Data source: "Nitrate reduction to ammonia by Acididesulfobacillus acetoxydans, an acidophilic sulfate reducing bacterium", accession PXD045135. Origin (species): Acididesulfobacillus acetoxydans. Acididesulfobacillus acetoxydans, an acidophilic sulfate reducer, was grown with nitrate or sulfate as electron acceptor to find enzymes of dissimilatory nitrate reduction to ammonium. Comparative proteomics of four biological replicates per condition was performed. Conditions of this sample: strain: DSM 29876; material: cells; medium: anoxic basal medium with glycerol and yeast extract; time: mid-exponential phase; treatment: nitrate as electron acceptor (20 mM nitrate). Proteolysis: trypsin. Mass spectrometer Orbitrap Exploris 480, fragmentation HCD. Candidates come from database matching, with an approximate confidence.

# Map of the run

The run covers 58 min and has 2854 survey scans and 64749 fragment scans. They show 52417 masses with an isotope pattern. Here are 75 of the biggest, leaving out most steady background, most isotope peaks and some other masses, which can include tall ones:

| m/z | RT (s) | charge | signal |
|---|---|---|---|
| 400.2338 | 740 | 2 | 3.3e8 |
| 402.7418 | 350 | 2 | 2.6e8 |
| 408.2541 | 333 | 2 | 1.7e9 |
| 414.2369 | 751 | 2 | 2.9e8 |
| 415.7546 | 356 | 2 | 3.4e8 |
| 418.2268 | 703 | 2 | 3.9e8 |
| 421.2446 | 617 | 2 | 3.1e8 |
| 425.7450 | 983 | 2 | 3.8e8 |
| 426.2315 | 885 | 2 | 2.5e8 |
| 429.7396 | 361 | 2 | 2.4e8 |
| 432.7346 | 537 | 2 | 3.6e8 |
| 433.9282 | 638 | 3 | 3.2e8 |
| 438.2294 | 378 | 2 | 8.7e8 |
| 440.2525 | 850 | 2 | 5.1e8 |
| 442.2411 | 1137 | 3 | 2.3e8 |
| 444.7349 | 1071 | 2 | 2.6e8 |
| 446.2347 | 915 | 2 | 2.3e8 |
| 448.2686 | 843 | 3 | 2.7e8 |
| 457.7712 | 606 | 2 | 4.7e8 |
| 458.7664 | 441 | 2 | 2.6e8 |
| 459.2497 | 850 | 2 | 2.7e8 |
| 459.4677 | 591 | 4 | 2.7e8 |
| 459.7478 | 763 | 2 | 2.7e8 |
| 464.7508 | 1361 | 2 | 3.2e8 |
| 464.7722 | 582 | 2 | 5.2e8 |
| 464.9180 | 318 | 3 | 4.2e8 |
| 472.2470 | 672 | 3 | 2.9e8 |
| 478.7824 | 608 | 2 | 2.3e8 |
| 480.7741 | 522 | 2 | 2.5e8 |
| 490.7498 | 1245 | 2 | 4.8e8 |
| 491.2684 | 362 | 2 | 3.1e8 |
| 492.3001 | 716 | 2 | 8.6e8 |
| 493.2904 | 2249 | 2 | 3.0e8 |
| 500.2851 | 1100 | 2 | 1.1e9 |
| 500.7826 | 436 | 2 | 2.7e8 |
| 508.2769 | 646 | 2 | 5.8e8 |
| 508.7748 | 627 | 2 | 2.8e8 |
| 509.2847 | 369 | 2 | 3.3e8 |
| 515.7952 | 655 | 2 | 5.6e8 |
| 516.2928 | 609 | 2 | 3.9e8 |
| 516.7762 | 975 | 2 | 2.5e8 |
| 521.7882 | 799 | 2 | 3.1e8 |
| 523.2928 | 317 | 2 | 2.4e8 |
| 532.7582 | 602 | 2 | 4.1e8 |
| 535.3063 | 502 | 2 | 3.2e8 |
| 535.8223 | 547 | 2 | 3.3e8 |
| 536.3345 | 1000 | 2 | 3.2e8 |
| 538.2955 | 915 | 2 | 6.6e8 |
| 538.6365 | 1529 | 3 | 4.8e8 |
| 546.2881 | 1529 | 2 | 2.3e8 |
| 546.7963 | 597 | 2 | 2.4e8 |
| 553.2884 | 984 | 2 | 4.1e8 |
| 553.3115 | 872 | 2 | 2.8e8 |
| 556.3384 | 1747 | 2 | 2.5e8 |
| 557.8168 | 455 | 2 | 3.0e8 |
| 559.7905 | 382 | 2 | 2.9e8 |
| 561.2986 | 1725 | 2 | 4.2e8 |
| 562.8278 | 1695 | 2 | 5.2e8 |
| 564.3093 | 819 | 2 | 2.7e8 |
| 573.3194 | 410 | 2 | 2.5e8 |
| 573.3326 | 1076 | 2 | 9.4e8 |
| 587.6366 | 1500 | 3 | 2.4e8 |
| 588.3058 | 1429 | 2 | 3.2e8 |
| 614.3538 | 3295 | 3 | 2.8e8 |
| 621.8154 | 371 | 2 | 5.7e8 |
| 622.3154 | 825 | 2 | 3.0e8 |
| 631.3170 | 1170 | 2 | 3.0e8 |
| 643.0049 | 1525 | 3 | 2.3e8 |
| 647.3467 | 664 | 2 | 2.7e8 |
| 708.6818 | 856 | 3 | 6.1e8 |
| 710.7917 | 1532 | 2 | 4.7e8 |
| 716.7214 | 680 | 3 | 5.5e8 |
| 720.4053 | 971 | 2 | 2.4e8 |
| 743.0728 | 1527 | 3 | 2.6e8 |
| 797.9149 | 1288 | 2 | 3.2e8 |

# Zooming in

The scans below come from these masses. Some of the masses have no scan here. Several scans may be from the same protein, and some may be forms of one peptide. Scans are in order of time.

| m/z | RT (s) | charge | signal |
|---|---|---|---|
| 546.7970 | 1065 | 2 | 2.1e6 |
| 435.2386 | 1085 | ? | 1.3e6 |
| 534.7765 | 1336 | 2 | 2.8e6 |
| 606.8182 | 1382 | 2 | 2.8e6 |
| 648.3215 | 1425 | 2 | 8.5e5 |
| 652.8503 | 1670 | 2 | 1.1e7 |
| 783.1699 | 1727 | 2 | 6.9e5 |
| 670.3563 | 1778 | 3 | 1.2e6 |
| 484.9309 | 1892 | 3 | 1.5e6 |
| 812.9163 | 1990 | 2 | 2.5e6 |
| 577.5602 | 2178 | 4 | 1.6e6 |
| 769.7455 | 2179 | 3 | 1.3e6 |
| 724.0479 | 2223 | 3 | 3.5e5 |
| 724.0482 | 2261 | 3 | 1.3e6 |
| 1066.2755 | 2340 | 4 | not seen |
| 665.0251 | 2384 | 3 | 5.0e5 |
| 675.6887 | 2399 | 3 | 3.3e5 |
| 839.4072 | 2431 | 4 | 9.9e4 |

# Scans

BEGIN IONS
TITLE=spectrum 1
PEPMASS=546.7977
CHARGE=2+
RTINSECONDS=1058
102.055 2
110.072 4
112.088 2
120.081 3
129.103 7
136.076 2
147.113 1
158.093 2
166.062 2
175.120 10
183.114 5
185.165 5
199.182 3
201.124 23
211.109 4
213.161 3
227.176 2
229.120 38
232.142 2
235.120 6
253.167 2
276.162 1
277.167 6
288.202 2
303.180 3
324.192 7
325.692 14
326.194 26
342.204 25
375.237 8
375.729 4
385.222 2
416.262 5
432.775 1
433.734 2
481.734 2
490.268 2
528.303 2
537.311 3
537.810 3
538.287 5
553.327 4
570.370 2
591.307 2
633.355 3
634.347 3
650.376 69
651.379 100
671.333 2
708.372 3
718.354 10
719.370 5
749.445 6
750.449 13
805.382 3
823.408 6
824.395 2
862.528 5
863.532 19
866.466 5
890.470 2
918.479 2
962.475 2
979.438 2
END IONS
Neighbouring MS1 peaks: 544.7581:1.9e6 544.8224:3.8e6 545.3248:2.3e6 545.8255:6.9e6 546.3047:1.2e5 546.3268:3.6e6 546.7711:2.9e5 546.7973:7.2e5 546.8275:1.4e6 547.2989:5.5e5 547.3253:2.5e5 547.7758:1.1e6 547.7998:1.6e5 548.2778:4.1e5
Rank 1: IRDFADSLR (prob. 0.90)
From: Glucose-6-phosphate isomerase (pgi, A0A8S0XBH7)
Interpreted peaks:
112.088 immonium R-NH3
120.081 immonium F
158.093 y1-NH3
175.120 y1
253.167 b2-NH3
288.202 y2
375.237 y3
385.222 b3
481.734 y8-NH3(2+)
490.268 y4
538.287 p-NH3(2+)
708.372 y6
718.354 b6
805.382 b7
823.408 y7
918.479 b8
962.475 y8-NH3
Looks chimeric with: EVLVPHLAGR, 2+, precursor 545.83. Ions: b2 229.120, y2 232.142, y3 303.180, b3 342.204, y4 416.262, y5 553.327, y6 650.376, y7 749.445, y8 862.528

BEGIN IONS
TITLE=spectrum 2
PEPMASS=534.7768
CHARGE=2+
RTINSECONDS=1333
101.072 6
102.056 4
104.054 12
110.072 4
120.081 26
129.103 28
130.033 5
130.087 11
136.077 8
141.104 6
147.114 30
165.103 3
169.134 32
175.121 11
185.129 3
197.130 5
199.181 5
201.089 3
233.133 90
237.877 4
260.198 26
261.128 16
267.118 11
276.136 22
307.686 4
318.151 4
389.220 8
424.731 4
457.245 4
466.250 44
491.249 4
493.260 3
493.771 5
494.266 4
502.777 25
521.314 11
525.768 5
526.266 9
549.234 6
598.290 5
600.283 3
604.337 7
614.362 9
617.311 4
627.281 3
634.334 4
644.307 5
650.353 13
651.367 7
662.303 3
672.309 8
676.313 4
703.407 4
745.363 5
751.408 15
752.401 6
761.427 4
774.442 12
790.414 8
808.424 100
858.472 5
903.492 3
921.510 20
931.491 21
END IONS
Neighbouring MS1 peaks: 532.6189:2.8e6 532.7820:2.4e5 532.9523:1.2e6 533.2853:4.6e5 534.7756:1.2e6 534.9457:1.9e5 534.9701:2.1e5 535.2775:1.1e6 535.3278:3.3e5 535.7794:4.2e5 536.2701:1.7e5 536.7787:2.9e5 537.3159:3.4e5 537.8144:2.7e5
Rank 1: M[+15.9949]LGTENFLK (prob. 0.99)
From: Glucose-6-phosphate isomerase (pgi, A0A8S0XBH7)
Interpreted peaks:
102.056 immonium E
104.054 immonium M
120.081 immonium F
129.103 y1-H2O
130.087 y1-NH3
147.114 y1
197.130 b2-CH4SO
233.133 a2
260.198 y2
261.128 b2
318.151 b3
502.777 p-CH4SO(2+)
521.314 y4
525.768 p-H2O(2+)
526.266 p-NH3(2+)
598.290 b6-CH4SO
650.353 y5
751.408 y6
790.414 y7-H2O
808.424 y7
903.492 y8-H2O
921.510 y8

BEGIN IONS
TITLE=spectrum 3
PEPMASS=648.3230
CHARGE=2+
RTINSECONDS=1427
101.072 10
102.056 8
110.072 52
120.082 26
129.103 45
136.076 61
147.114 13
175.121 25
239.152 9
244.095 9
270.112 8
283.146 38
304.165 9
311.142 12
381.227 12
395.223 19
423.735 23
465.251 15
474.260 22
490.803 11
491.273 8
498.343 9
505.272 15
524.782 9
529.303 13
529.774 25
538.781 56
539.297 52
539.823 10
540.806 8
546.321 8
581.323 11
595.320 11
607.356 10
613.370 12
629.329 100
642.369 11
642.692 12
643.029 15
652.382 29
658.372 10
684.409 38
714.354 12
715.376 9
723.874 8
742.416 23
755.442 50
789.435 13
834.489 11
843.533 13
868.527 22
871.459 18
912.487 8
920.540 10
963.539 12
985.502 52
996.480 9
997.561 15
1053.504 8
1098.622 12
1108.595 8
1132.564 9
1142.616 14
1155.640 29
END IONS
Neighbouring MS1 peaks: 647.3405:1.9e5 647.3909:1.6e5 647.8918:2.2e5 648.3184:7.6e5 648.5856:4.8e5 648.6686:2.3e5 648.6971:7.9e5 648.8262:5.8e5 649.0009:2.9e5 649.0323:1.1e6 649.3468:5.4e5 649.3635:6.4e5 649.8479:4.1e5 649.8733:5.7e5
Rank 1: YFNELPVEER (prob. 0.99)
From: Glucose-6-phosphate isomerase (pgi, A0A8S0XBH7)
Interpreted peaks:
102.056 immonium E
120.082 immonium F
136.076 immonium Y
175.121 y1
283.146 a2
304.165 y2
311.142 b2
629.329 y5
742.416 y6
871.459 y7
985.502 y8
1132.564 y9

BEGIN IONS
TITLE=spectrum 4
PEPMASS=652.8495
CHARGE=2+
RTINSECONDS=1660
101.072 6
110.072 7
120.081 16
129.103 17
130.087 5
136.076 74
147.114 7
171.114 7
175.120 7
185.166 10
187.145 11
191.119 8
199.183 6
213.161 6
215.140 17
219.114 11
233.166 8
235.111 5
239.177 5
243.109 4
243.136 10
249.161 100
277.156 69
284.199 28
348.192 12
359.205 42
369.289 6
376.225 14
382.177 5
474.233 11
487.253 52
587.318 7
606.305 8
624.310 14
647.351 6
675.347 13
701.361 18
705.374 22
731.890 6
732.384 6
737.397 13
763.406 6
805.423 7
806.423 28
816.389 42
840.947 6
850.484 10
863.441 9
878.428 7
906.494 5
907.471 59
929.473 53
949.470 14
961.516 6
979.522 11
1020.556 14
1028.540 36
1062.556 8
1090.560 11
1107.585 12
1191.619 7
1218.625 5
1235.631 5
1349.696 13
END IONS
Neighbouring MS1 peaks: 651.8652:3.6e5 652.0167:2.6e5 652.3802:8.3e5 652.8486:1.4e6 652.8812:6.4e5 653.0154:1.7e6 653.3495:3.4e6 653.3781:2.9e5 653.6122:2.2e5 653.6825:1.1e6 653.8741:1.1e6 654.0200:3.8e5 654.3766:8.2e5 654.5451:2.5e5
Rank 1: LYVLDNIDPSR (prob. 0.99)
From: Glucose-6-phosphate isomerase (pgi, A0A8S0XBH7)
Interpreted peaks:
136.076 immonium Y
175.120 y1
185.166 int(VL-CO)
213.161 int(VL)
249.161 a2
277.156 b2
359.205 y3
376.225 b3
474.233 y4
587.318 y5
701.361 y6
816.389 y7
929.473 y8
1028.540 y9
Looks chimeric with: LYAFINQQEILHPNEK, 3+, precursor 653.02. Ions: y1 147.114, b3 348.192, y4 487.253, y5 624.310, y6 737.397, y7 850.484, y8 979.522, y9 1107.585, y11 1349.696

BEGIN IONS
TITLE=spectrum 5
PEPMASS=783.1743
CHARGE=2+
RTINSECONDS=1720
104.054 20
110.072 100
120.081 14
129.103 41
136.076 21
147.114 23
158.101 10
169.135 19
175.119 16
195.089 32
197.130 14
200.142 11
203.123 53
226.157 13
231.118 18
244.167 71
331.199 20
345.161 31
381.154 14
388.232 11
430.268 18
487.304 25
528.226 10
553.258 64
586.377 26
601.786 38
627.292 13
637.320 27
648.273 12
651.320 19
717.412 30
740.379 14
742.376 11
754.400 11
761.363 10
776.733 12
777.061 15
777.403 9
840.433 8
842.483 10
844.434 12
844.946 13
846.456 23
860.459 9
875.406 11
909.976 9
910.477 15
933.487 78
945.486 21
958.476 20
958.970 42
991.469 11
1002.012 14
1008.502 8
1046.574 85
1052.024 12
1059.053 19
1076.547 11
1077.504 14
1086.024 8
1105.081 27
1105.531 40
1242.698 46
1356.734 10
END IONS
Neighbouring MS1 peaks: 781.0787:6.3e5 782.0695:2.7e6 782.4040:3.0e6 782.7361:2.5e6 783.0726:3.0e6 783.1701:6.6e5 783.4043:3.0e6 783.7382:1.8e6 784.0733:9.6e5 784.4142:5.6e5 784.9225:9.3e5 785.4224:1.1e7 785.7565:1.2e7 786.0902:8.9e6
Rank 1: unassigned
Seems to contain ions of: HGADFVLVAPNRIDYMDVSPK, 3+, precursor 782.07. Ions: y1 147.114, b2 195.089, y2 244.167, y3 331.199, b4 381.154, y4 430.268, b6 627.292, b9 910.477

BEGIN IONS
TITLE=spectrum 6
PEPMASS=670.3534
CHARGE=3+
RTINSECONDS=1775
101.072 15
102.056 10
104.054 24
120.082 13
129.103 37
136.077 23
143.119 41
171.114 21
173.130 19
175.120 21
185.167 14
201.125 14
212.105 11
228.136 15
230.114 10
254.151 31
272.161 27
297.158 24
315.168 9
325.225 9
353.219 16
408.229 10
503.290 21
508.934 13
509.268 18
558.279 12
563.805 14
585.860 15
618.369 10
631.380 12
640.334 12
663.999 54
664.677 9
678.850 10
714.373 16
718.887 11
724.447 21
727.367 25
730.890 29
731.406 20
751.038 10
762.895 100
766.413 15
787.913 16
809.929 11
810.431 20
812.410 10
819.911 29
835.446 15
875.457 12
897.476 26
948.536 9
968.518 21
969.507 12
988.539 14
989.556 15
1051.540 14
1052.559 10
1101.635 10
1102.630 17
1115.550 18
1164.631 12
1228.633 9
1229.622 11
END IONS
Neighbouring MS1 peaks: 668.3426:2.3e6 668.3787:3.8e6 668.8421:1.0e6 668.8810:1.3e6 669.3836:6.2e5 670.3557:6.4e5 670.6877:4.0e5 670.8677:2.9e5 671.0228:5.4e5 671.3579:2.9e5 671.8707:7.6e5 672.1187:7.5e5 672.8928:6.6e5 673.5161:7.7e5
Rank 1: GITVNPAQLM[+15.9949]AGISHAAWR (prob. 0.99)
From: Glucose-6-phosphate isomerase (pgi, A0A8S0XBH7)
Interpreted peaks:
101.072 immonium Q
104.054 immonium M
143.119 a2
171.114 b2
173.130 int(TV-CO)
175.120 y1
201.125 int(TV)
212.105 int(NP)
254.151 b3-H2O
272.161 b3
297.158 int(PAQ)
315.168 int(TVN)
353.219 b4-H2O
558.279 y10(2+)
640.334 y5
664.677 p-NH3(3+)
678.850 y12(2+)
714.373 y13(2+)
727.367 y6
762.895 y14(2+)
787.913 y15-CH4SO(2+)
819.911 y15(2+)
897.476 y8
968.518 y9
1115.550 y10
1164.631 y11-CH4SO
1228.633 y11

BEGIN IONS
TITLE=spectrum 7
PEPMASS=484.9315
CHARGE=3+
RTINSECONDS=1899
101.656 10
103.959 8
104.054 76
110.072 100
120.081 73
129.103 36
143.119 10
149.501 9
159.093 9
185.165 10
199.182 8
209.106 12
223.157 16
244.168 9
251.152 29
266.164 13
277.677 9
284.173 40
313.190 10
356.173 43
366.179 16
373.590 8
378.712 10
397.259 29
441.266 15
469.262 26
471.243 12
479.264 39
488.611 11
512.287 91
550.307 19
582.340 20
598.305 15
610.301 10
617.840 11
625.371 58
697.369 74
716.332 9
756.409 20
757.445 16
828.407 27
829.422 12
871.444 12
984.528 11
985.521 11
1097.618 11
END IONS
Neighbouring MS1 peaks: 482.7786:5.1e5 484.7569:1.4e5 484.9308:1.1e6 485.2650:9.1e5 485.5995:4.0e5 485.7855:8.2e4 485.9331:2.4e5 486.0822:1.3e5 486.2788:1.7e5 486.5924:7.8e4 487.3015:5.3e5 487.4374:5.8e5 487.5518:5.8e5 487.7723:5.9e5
Rank 1: FAHLLDMLDLHK (prob. 0.99)
From: Glucose-6-phosphate isomerase (pgi, A0A8S0XBH7)
Interpreted peaks:
104.054 immonium M
110.072 immonium H
120.081 immonium F
129.103 y1-H2O
209.106 int(AH)
223.157 int(HL-CO)
251.152 int(HL)
266.164 y2-H2O
284.173 y2
313.190 y5(2+)
356.173 b3
366.179 int(DLH)
378.712 y6(2+)
397.259 y3
441.266 a4
469.262 b4
471.243 b8(2+)
479.264 p-NH3(3+)
512.287 y4
582.340 b5
617.840 y10(2+)
625.371 y5
697.369 b6
756.409 y6
828.407 b7
871.444 y7
984.528 y8
1097.618 y9

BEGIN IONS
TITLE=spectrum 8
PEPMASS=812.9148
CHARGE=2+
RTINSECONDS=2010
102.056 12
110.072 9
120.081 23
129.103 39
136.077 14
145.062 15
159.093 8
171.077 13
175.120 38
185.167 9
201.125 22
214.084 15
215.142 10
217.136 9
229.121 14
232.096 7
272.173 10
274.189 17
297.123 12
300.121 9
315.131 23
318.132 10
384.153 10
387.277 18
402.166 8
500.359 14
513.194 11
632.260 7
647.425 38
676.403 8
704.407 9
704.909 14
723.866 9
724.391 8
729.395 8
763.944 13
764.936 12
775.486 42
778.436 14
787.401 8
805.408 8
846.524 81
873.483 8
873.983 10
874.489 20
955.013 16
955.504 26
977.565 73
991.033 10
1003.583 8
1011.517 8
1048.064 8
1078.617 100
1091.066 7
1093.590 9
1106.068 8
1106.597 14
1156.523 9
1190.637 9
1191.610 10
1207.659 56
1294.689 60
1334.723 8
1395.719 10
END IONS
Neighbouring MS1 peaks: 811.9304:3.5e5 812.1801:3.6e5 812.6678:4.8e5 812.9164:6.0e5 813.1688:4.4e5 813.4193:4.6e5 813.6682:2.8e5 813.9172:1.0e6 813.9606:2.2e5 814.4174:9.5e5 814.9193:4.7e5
Rank 1: SGST[-18.0106]SETM[+15.9949]AQFLIVR (prob. 0.80) / SGSTS[-18.0106]ETM[+15.9949]AQFLIVR (prob. 0.05)
From: Glucose-6-phosphate isomerase (pgi, A0A8S0XBH7)
Interpreted peaks, taking the likeliest candidate:
102.056 immonium E
120.081 immonium F
145.062 b2
175.120 y1
214.084 b3-H2O
232.096 b3
274.189 y2
297.123 b4-H2O
300.121 int(T[-18.0106]SE)
315.131 b4
318.132 int(SET)
384.153 b5-H2O
387.277 y3
402.166 b5
500.359 y4
513.194 b6-H2O
632.260 b7
647.425 y5
775.486 y6
846.524 y7

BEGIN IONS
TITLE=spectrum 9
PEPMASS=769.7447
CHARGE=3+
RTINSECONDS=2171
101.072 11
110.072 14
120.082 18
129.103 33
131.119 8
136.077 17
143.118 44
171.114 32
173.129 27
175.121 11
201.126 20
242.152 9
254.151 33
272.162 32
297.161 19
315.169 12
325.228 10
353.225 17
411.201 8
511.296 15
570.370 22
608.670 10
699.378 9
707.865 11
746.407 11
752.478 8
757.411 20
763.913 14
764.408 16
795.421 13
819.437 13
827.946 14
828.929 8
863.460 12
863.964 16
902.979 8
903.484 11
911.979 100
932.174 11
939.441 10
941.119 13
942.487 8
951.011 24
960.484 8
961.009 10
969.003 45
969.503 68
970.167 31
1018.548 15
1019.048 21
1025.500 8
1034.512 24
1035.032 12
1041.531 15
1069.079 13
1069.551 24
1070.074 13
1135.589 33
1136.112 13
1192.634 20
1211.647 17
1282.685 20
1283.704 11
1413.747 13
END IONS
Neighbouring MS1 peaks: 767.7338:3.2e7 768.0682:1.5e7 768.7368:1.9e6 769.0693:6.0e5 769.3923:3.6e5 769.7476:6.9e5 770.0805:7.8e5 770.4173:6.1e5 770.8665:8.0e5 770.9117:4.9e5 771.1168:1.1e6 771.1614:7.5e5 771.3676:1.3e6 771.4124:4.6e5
Compared with scan 6, the neutral mass is about 298.17 Da heavier. Shared peaks include that scan's b2 and b3. Moved by the same mass, divided by the ion's charge: that scan's y10 to 1413.747 (y13 here), y12(2+) to 827.946 (y15(2+) here), y13(2+) to 863.460 (y16(2+) here), y14(2+) to 911.979 (y17(2+) here), y15(2+) to 969.003 (y18(2+) here).
Rank 1: GITVNPAQLMAGISHAAWREGK (prob. 0.90)
From: Glucose-6-phosphate isomerase (pgi, A0A8S0XBH7)
Interpreted peaks:
101.072 immonium Q
110.072 immonium H
129.103 y1-H2O
143.118 a2
171.114 b2
173.129 int(TV-CO)
201.126 int(TV)
242.152 int(QL)
254.151 b3-H2O
272.162 b3
297.161 int(PAQ)
315.169 y3-H2O
353.225 b4-H2O
746.407 y6
763.913 y14(2+)
764.408 b8-NH3
819.437 y15-NH3(2+)
827.946 y15(2+)
863.460 y16(2+)
863.964 y16(2+) M+1
902.979 y17-H2O(2+)
903.484 y17-NH3(2+)
911.979 y17(2+)
960.484 y18-NH3(2+)
969.003 y18(2+)
969.503 y18(2+) M+1
1018.548 y19(2+)
1019.048 y19(2+) M+1
1041.531 y9
1069.079 y20(2+)
1135.589 b12-H2O
1211.647 y11
1282.685 y12
1413.747 y13

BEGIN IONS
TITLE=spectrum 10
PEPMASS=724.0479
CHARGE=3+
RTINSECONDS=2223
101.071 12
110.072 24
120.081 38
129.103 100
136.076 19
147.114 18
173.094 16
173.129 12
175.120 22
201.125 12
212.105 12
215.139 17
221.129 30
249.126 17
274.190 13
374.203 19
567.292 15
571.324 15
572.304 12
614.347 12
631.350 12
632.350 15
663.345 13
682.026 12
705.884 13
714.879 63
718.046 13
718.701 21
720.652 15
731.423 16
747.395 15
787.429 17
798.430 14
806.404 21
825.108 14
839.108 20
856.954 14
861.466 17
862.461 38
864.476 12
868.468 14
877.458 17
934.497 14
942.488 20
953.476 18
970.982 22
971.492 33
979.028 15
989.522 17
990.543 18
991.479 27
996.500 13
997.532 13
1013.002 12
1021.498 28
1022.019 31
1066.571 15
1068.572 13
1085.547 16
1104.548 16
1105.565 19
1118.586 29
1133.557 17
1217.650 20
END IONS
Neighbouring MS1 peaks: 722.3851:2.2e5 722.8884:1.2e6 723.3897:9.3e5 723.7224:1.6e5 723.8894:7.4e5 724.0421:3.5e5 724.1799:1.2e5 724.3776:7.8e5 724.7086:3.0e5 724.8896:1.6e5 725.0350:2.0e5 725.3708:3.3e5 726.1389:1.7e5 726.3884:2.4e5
Rank 1: KTGGLDFSFLLEDMRGQAGK (prob. 0.90)
From: Glucose-6-phosphate isomerase (pgi, A0A8S0XBH7)
Interpreted peaks:
101.071 immonium Q
120.081 immonium F
129.103 y1-H2O
147.114 y1
374.203 y7(2+)
572.304 b6
718.046 p-H2O(3+)
747.395 y7
806.404 b8
942.488 y17(2+)
953.476 b9
970.982 y18(2+)
971.492 y18(2+) M+1
991.479 y9
1013.002 y19-NH3(2+)
1021.498 y19(2+)
1066.571 b10
1104.548 y10
1217.650 y11

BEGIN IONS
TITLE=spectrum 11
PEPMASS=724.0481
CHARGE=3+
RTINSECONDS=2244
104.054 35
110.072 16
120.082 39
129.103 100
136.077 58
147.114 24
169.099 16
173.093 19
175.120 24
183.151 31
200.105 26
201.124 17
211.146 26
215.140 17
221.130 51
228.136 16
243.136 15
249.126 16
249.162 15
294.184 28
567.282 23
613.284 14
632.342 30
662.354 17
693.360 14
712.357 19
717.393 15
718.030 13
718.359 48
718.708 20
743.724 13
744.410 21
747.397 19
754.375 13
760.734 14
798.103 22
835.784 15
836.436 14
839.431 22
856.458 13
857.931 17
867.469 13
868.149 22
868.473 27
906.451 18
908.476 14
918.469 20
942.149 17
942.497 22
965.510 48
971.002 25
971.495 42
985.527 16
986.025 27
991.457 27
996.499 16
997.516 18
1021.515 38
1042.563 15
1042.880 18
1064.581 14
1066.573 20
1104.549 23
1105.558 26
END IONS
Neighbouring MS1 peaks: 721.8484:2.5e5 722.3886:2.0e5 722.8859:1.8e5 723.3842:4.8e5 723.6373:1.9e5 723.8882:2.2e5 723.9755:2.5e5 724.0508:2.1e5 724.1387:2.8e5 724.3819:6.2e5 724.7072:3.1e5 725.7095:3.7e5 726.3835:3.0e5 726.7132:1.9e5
Rank 1: AQPPVPGMQQAVGYIGDAITR as its M+1 isotope (prob. 0.75)
From: Bacterial extracellular solute-binding protein (DEACI_4041, A0A8S0W5J7), if the peptide is right
Interpreted peaks:
104.054 immonium M
136.077 immonium Y
175.120 y1
200.105 b2
228.136 int(AVG)
294.184 int(PPV)
613.284 int(PGMQQA)
632.342 y6
718.030 p-NH3(3+)
718.359 p-NH3(3+) M+1
906.451 b9
965.510 y9
985.527 y19(2+)
986.025 y19(2+) M+1
1064.581 y10
1105.558 b11

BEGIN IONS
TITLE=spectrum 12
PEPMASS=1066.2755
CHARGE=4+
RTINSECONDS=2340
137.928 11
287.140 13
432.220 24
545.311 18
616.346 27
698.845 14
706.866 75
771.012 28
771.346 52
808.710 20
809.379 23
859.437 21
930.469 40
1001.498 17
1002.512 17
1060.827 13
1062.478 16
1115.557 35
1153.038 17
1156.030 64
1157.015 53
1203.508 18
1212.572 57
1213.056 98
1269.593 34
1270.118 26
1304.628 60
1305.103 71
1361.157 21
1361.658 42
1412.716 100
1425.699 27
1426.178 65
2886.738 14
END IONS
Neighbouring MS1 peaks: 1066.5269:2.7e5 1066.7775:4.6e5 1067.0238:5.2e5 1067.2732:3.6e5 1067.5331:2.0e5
Rank 1: IDYTGVMKGEHHPQGWTEEDLLALEPSLNAAQDALEQR (prob. 0.90)
From: Glucose-6-phosphate isomerase (pgi, A0A8S0XBH7)
Interpreted peaks:
432.220 y3
545.311 y4
616.346 y5
706.866 y13(2+)
771.012 b20(3+)
771.346 b20(3+) M+1
808.710 b21(3+)
859.437 y7
930.469 y8
1001.498 y9
1115.557 y10
1156.030 b20(2+)
1212.572 b21(2+)
1304.628 b23(2+)
1361.157 b24(2+)
1361.658 b24(2+) M+1
1412.716 y13
1425.699 b25(2+)

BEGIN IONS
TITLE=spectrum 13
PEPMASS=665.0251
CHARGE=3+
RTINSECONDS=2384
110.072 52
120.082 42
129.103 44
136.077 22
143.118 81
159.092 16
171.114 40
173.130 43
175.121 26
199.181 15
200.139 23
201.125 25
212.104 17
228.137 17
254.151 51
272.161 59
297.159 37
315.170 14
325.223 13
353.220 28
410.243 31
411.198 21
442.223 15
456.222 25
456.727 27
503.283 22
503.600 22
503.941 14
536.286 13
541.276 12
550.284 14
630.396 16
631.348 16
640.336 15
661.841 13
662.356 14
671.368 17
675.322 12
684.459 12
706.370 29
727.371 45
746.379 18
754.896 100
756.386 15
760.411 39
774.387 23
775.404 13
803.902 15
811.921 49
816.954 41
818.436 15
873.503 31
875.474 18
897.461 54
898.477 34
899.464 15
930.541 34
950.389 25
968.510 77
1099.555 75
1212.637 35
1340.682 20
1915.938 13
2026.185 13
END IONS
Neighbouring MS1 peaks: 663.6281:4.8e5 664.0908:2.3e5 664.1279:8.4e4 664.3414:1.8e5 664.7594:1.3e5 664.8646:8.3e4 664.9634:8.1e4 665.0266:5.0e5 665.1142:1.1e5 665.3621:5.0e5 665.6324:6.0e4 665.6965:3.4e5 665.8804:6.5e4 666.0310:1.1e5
Against scan 6, the neutral mass is about 15.98 Da lighter. Recurring here: that scan's b2, b3, y1, y5, y6, y8 and y9. Shifted by that mass, divided by the ion's charge: that scan's y10 to 1099.555, y10(2+) to 550.284, y11 to 1212.637, y13(2+) to 706.370, y14(2+) to 754.896.
Rank 1: GITVNPAQLMAGISHAAWR (prob. 0.99)
From: Glucose-6-phosphate isomerase (pgi, A0A8S0XBH7)
Interpreted peaks:
110.072 immonium H
143.118 a2
159.092 immonium W
171.114 b2
173.130 int(TV-CO)
175.121 y1
201.125 int(TV)
212.104 int(NP)
254.151 b3-H2O
272.161 b3
297.159 int(PAQ)
315.170 int(TVN)
353.220 b4-H2O
410.243 int(PAQL)
411.198 int(NPAQ)
503.283 y4
541.276 y10-H2O(2+)
550.284 y10(2+)
640.336 y5
661.841 y12-H2O(2+)
706.370 y13(2+)
727.371 y6
746.379 y14-NH3(2+)
754.896 y14(2+)
811.921 y15(2+)
897.461 y8
968.510 y9
1099.555 y10
1212.637 y11
1340.682 y12

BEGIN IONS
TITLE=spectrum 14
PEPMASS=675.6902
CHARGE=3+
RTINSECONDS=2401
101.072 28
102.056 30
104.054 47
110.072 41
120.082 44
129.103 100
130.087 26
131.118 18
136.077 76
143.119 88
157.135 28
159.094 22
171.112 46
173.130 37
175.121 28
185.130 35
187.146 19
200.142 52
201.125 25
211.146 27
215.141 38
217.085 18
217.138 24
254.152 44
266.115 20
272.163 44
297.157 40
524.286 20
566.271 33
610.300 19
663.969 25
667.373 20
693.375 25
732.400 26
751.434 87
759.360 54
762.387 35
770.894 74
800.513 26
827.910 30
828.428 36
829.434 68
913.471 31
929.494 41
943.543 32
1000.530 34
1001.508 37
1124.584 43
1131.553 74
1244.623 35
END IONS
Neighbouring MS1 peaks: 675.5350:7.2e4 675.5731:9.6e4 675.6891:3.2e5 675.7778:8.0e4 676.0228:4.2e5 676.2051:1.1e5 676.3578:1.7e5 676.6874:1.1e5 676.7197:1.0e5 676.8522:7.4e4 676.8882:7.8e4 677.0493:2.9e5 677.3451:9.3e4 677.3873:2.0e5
Rank 1: GITVNPAQLMAGISHAAW[+31.9898]R (prob. 0.35)
From: Glucose-6-phosphate isomerase (pgi, A0A8S0XBH7), if the peptide is right
Interpreted peaks:
101.072 immonium Q
104.054 immonium M
110.072 immonium H
143.119 a2
159.094 immonium W
171.112 b2
175.121 y1
254.152 b3-H2O
272.163 b3
297.157 int(PAQ)
566.271 y10(2+)
759.360 y6
762.387 y14-NH3(2+)
770.894 y14(2+)
827.910 y15(2+)
1131.553 y10
1244.623 y11

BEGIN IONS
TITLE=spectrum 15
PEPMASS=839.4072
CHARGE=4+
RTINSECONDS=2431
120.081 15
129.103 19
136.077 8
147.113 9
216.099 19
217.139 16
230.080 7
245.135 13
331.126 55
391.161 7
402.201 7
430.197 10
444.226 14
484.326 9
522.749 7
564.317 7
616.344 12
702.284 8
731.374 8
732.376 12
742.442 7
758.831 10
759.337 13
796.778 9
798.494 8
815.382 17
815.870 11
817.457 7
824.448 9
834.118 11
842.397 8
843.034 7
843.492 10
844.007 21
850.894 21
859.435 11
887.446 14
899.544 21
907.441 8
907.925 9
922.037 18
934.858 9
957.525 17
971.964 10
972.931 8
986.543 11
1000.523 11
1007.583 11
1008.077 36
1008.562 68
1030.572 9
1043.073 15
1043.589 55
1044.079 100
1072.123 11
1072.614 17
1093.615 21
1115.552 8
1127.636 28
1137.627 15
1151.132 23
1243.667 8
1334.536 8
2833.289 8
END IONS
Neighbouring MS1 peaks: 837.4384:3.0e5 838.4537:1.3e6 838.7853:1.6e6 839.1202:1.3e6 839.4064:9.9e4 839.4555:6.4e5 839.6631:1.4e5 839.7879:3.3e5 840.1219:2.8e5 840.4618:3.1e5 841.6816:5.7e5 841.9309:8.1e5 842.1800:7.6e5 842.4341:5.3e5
Against scan 12, the neutral mass is about 907.47 Da lighter. Shared peaks include that scan's y5, y7 and y10. Shifted by that mass, divided by the ion's charge: scan 12's b20(2+) to 702.284 (b12(2+) here), b21(2+) to 758.831 (b13(2+) here), b23(2+) to 850.894 (b15(2+) here), b24(2+) to 907.441 (b16(2+) here), b25(2+) to 971.964 (b17(2+) here).
Rank 1: GEHHPQGWTEEDLLALEPSLNAAQDALEQR (prob. 0.90)
From: Glucose-6-phosphate isomerase (pgi, A0A8S0XBH7)
Interpreted peaks:
616.344 y5
702.284 b12(2+)
731.374 y6
758.831 b13(2+)
759.337 b13(2+) M+1
815.382 b14(2+)
842.397 y7-NH3
850.894 b15(2+)
859.435 y7
907.441 b16(2+)
971.964 b17(2+)
1115.552 y10

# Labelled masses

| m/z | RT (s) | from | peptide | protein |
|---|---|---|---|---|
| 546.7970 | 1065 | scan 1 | IRDFADSLR | pgi |
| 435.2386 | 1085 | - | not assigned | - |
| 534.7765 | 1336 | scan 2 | M[+15.9949]LGTENFLK | pgi |
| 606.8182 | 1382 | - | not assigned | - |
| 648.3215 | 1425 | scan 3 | YFNELPVEER | pgi |
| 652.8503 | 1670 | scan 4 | LYVLDNIDPSR | pgi |
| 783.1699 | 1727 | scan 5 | not assigned | - |
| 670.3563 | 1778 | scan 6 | GITVNPAQLM[+15.9949]AGISHAAWR | pgi |
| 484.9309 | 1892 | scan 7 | FAHLLDMLDLHK | pgi |
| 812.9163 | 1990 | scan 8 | SGST[-18.0106]SETM[+15.9949]AQFLIVR (site uncertain) | pgi |
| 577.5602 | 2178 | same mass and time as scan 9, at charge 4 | GITVNPAQLMAGISHAAWREGK | pgi |
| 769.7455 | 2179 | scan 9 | GITVNPAQLMAGISHAAWREGK | pgi |
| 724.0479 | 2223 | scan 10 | KTGGLDFSFLLEDMRGQAGK | pgi |
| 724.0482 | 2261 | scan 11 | AQPPVPGMQQAVGYIGDAITR as its M+1 isotope (uncertain) | Bacterial extracellular solute-binding protein (A0A8S0W5J7), if the peptide is right |
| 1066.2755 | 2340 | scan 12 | IDYTGVMKGEHHPQGWTEEDLLALEPSLNAAQDALEQR | pgi |
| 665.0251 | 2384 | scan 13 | GITVNPAQLMAGISHAAWR | pgi |
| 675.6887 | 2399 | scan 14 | GITVNPAQLMAGISHAAW[+31.9898]R (only a guess) | pgi, if the peptide is right |
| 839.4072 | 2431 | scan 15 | GEHHPQGWTEEDLLALEPSLNAAQDALEQR | pgi |

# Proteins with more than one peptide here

- Scans 1, 2, 3, 4, 6, 7, 8, 9, 10, 12, 13 and 15: 11 peptides of Glucose-6-phosphate isomerase (pgi, A0A8S0XBH7). These scans cover residues 1-47, 49-77, 106-115, 120-142, 151-165 and 250-271 of its 468 residues. Scan 14 may belong here too.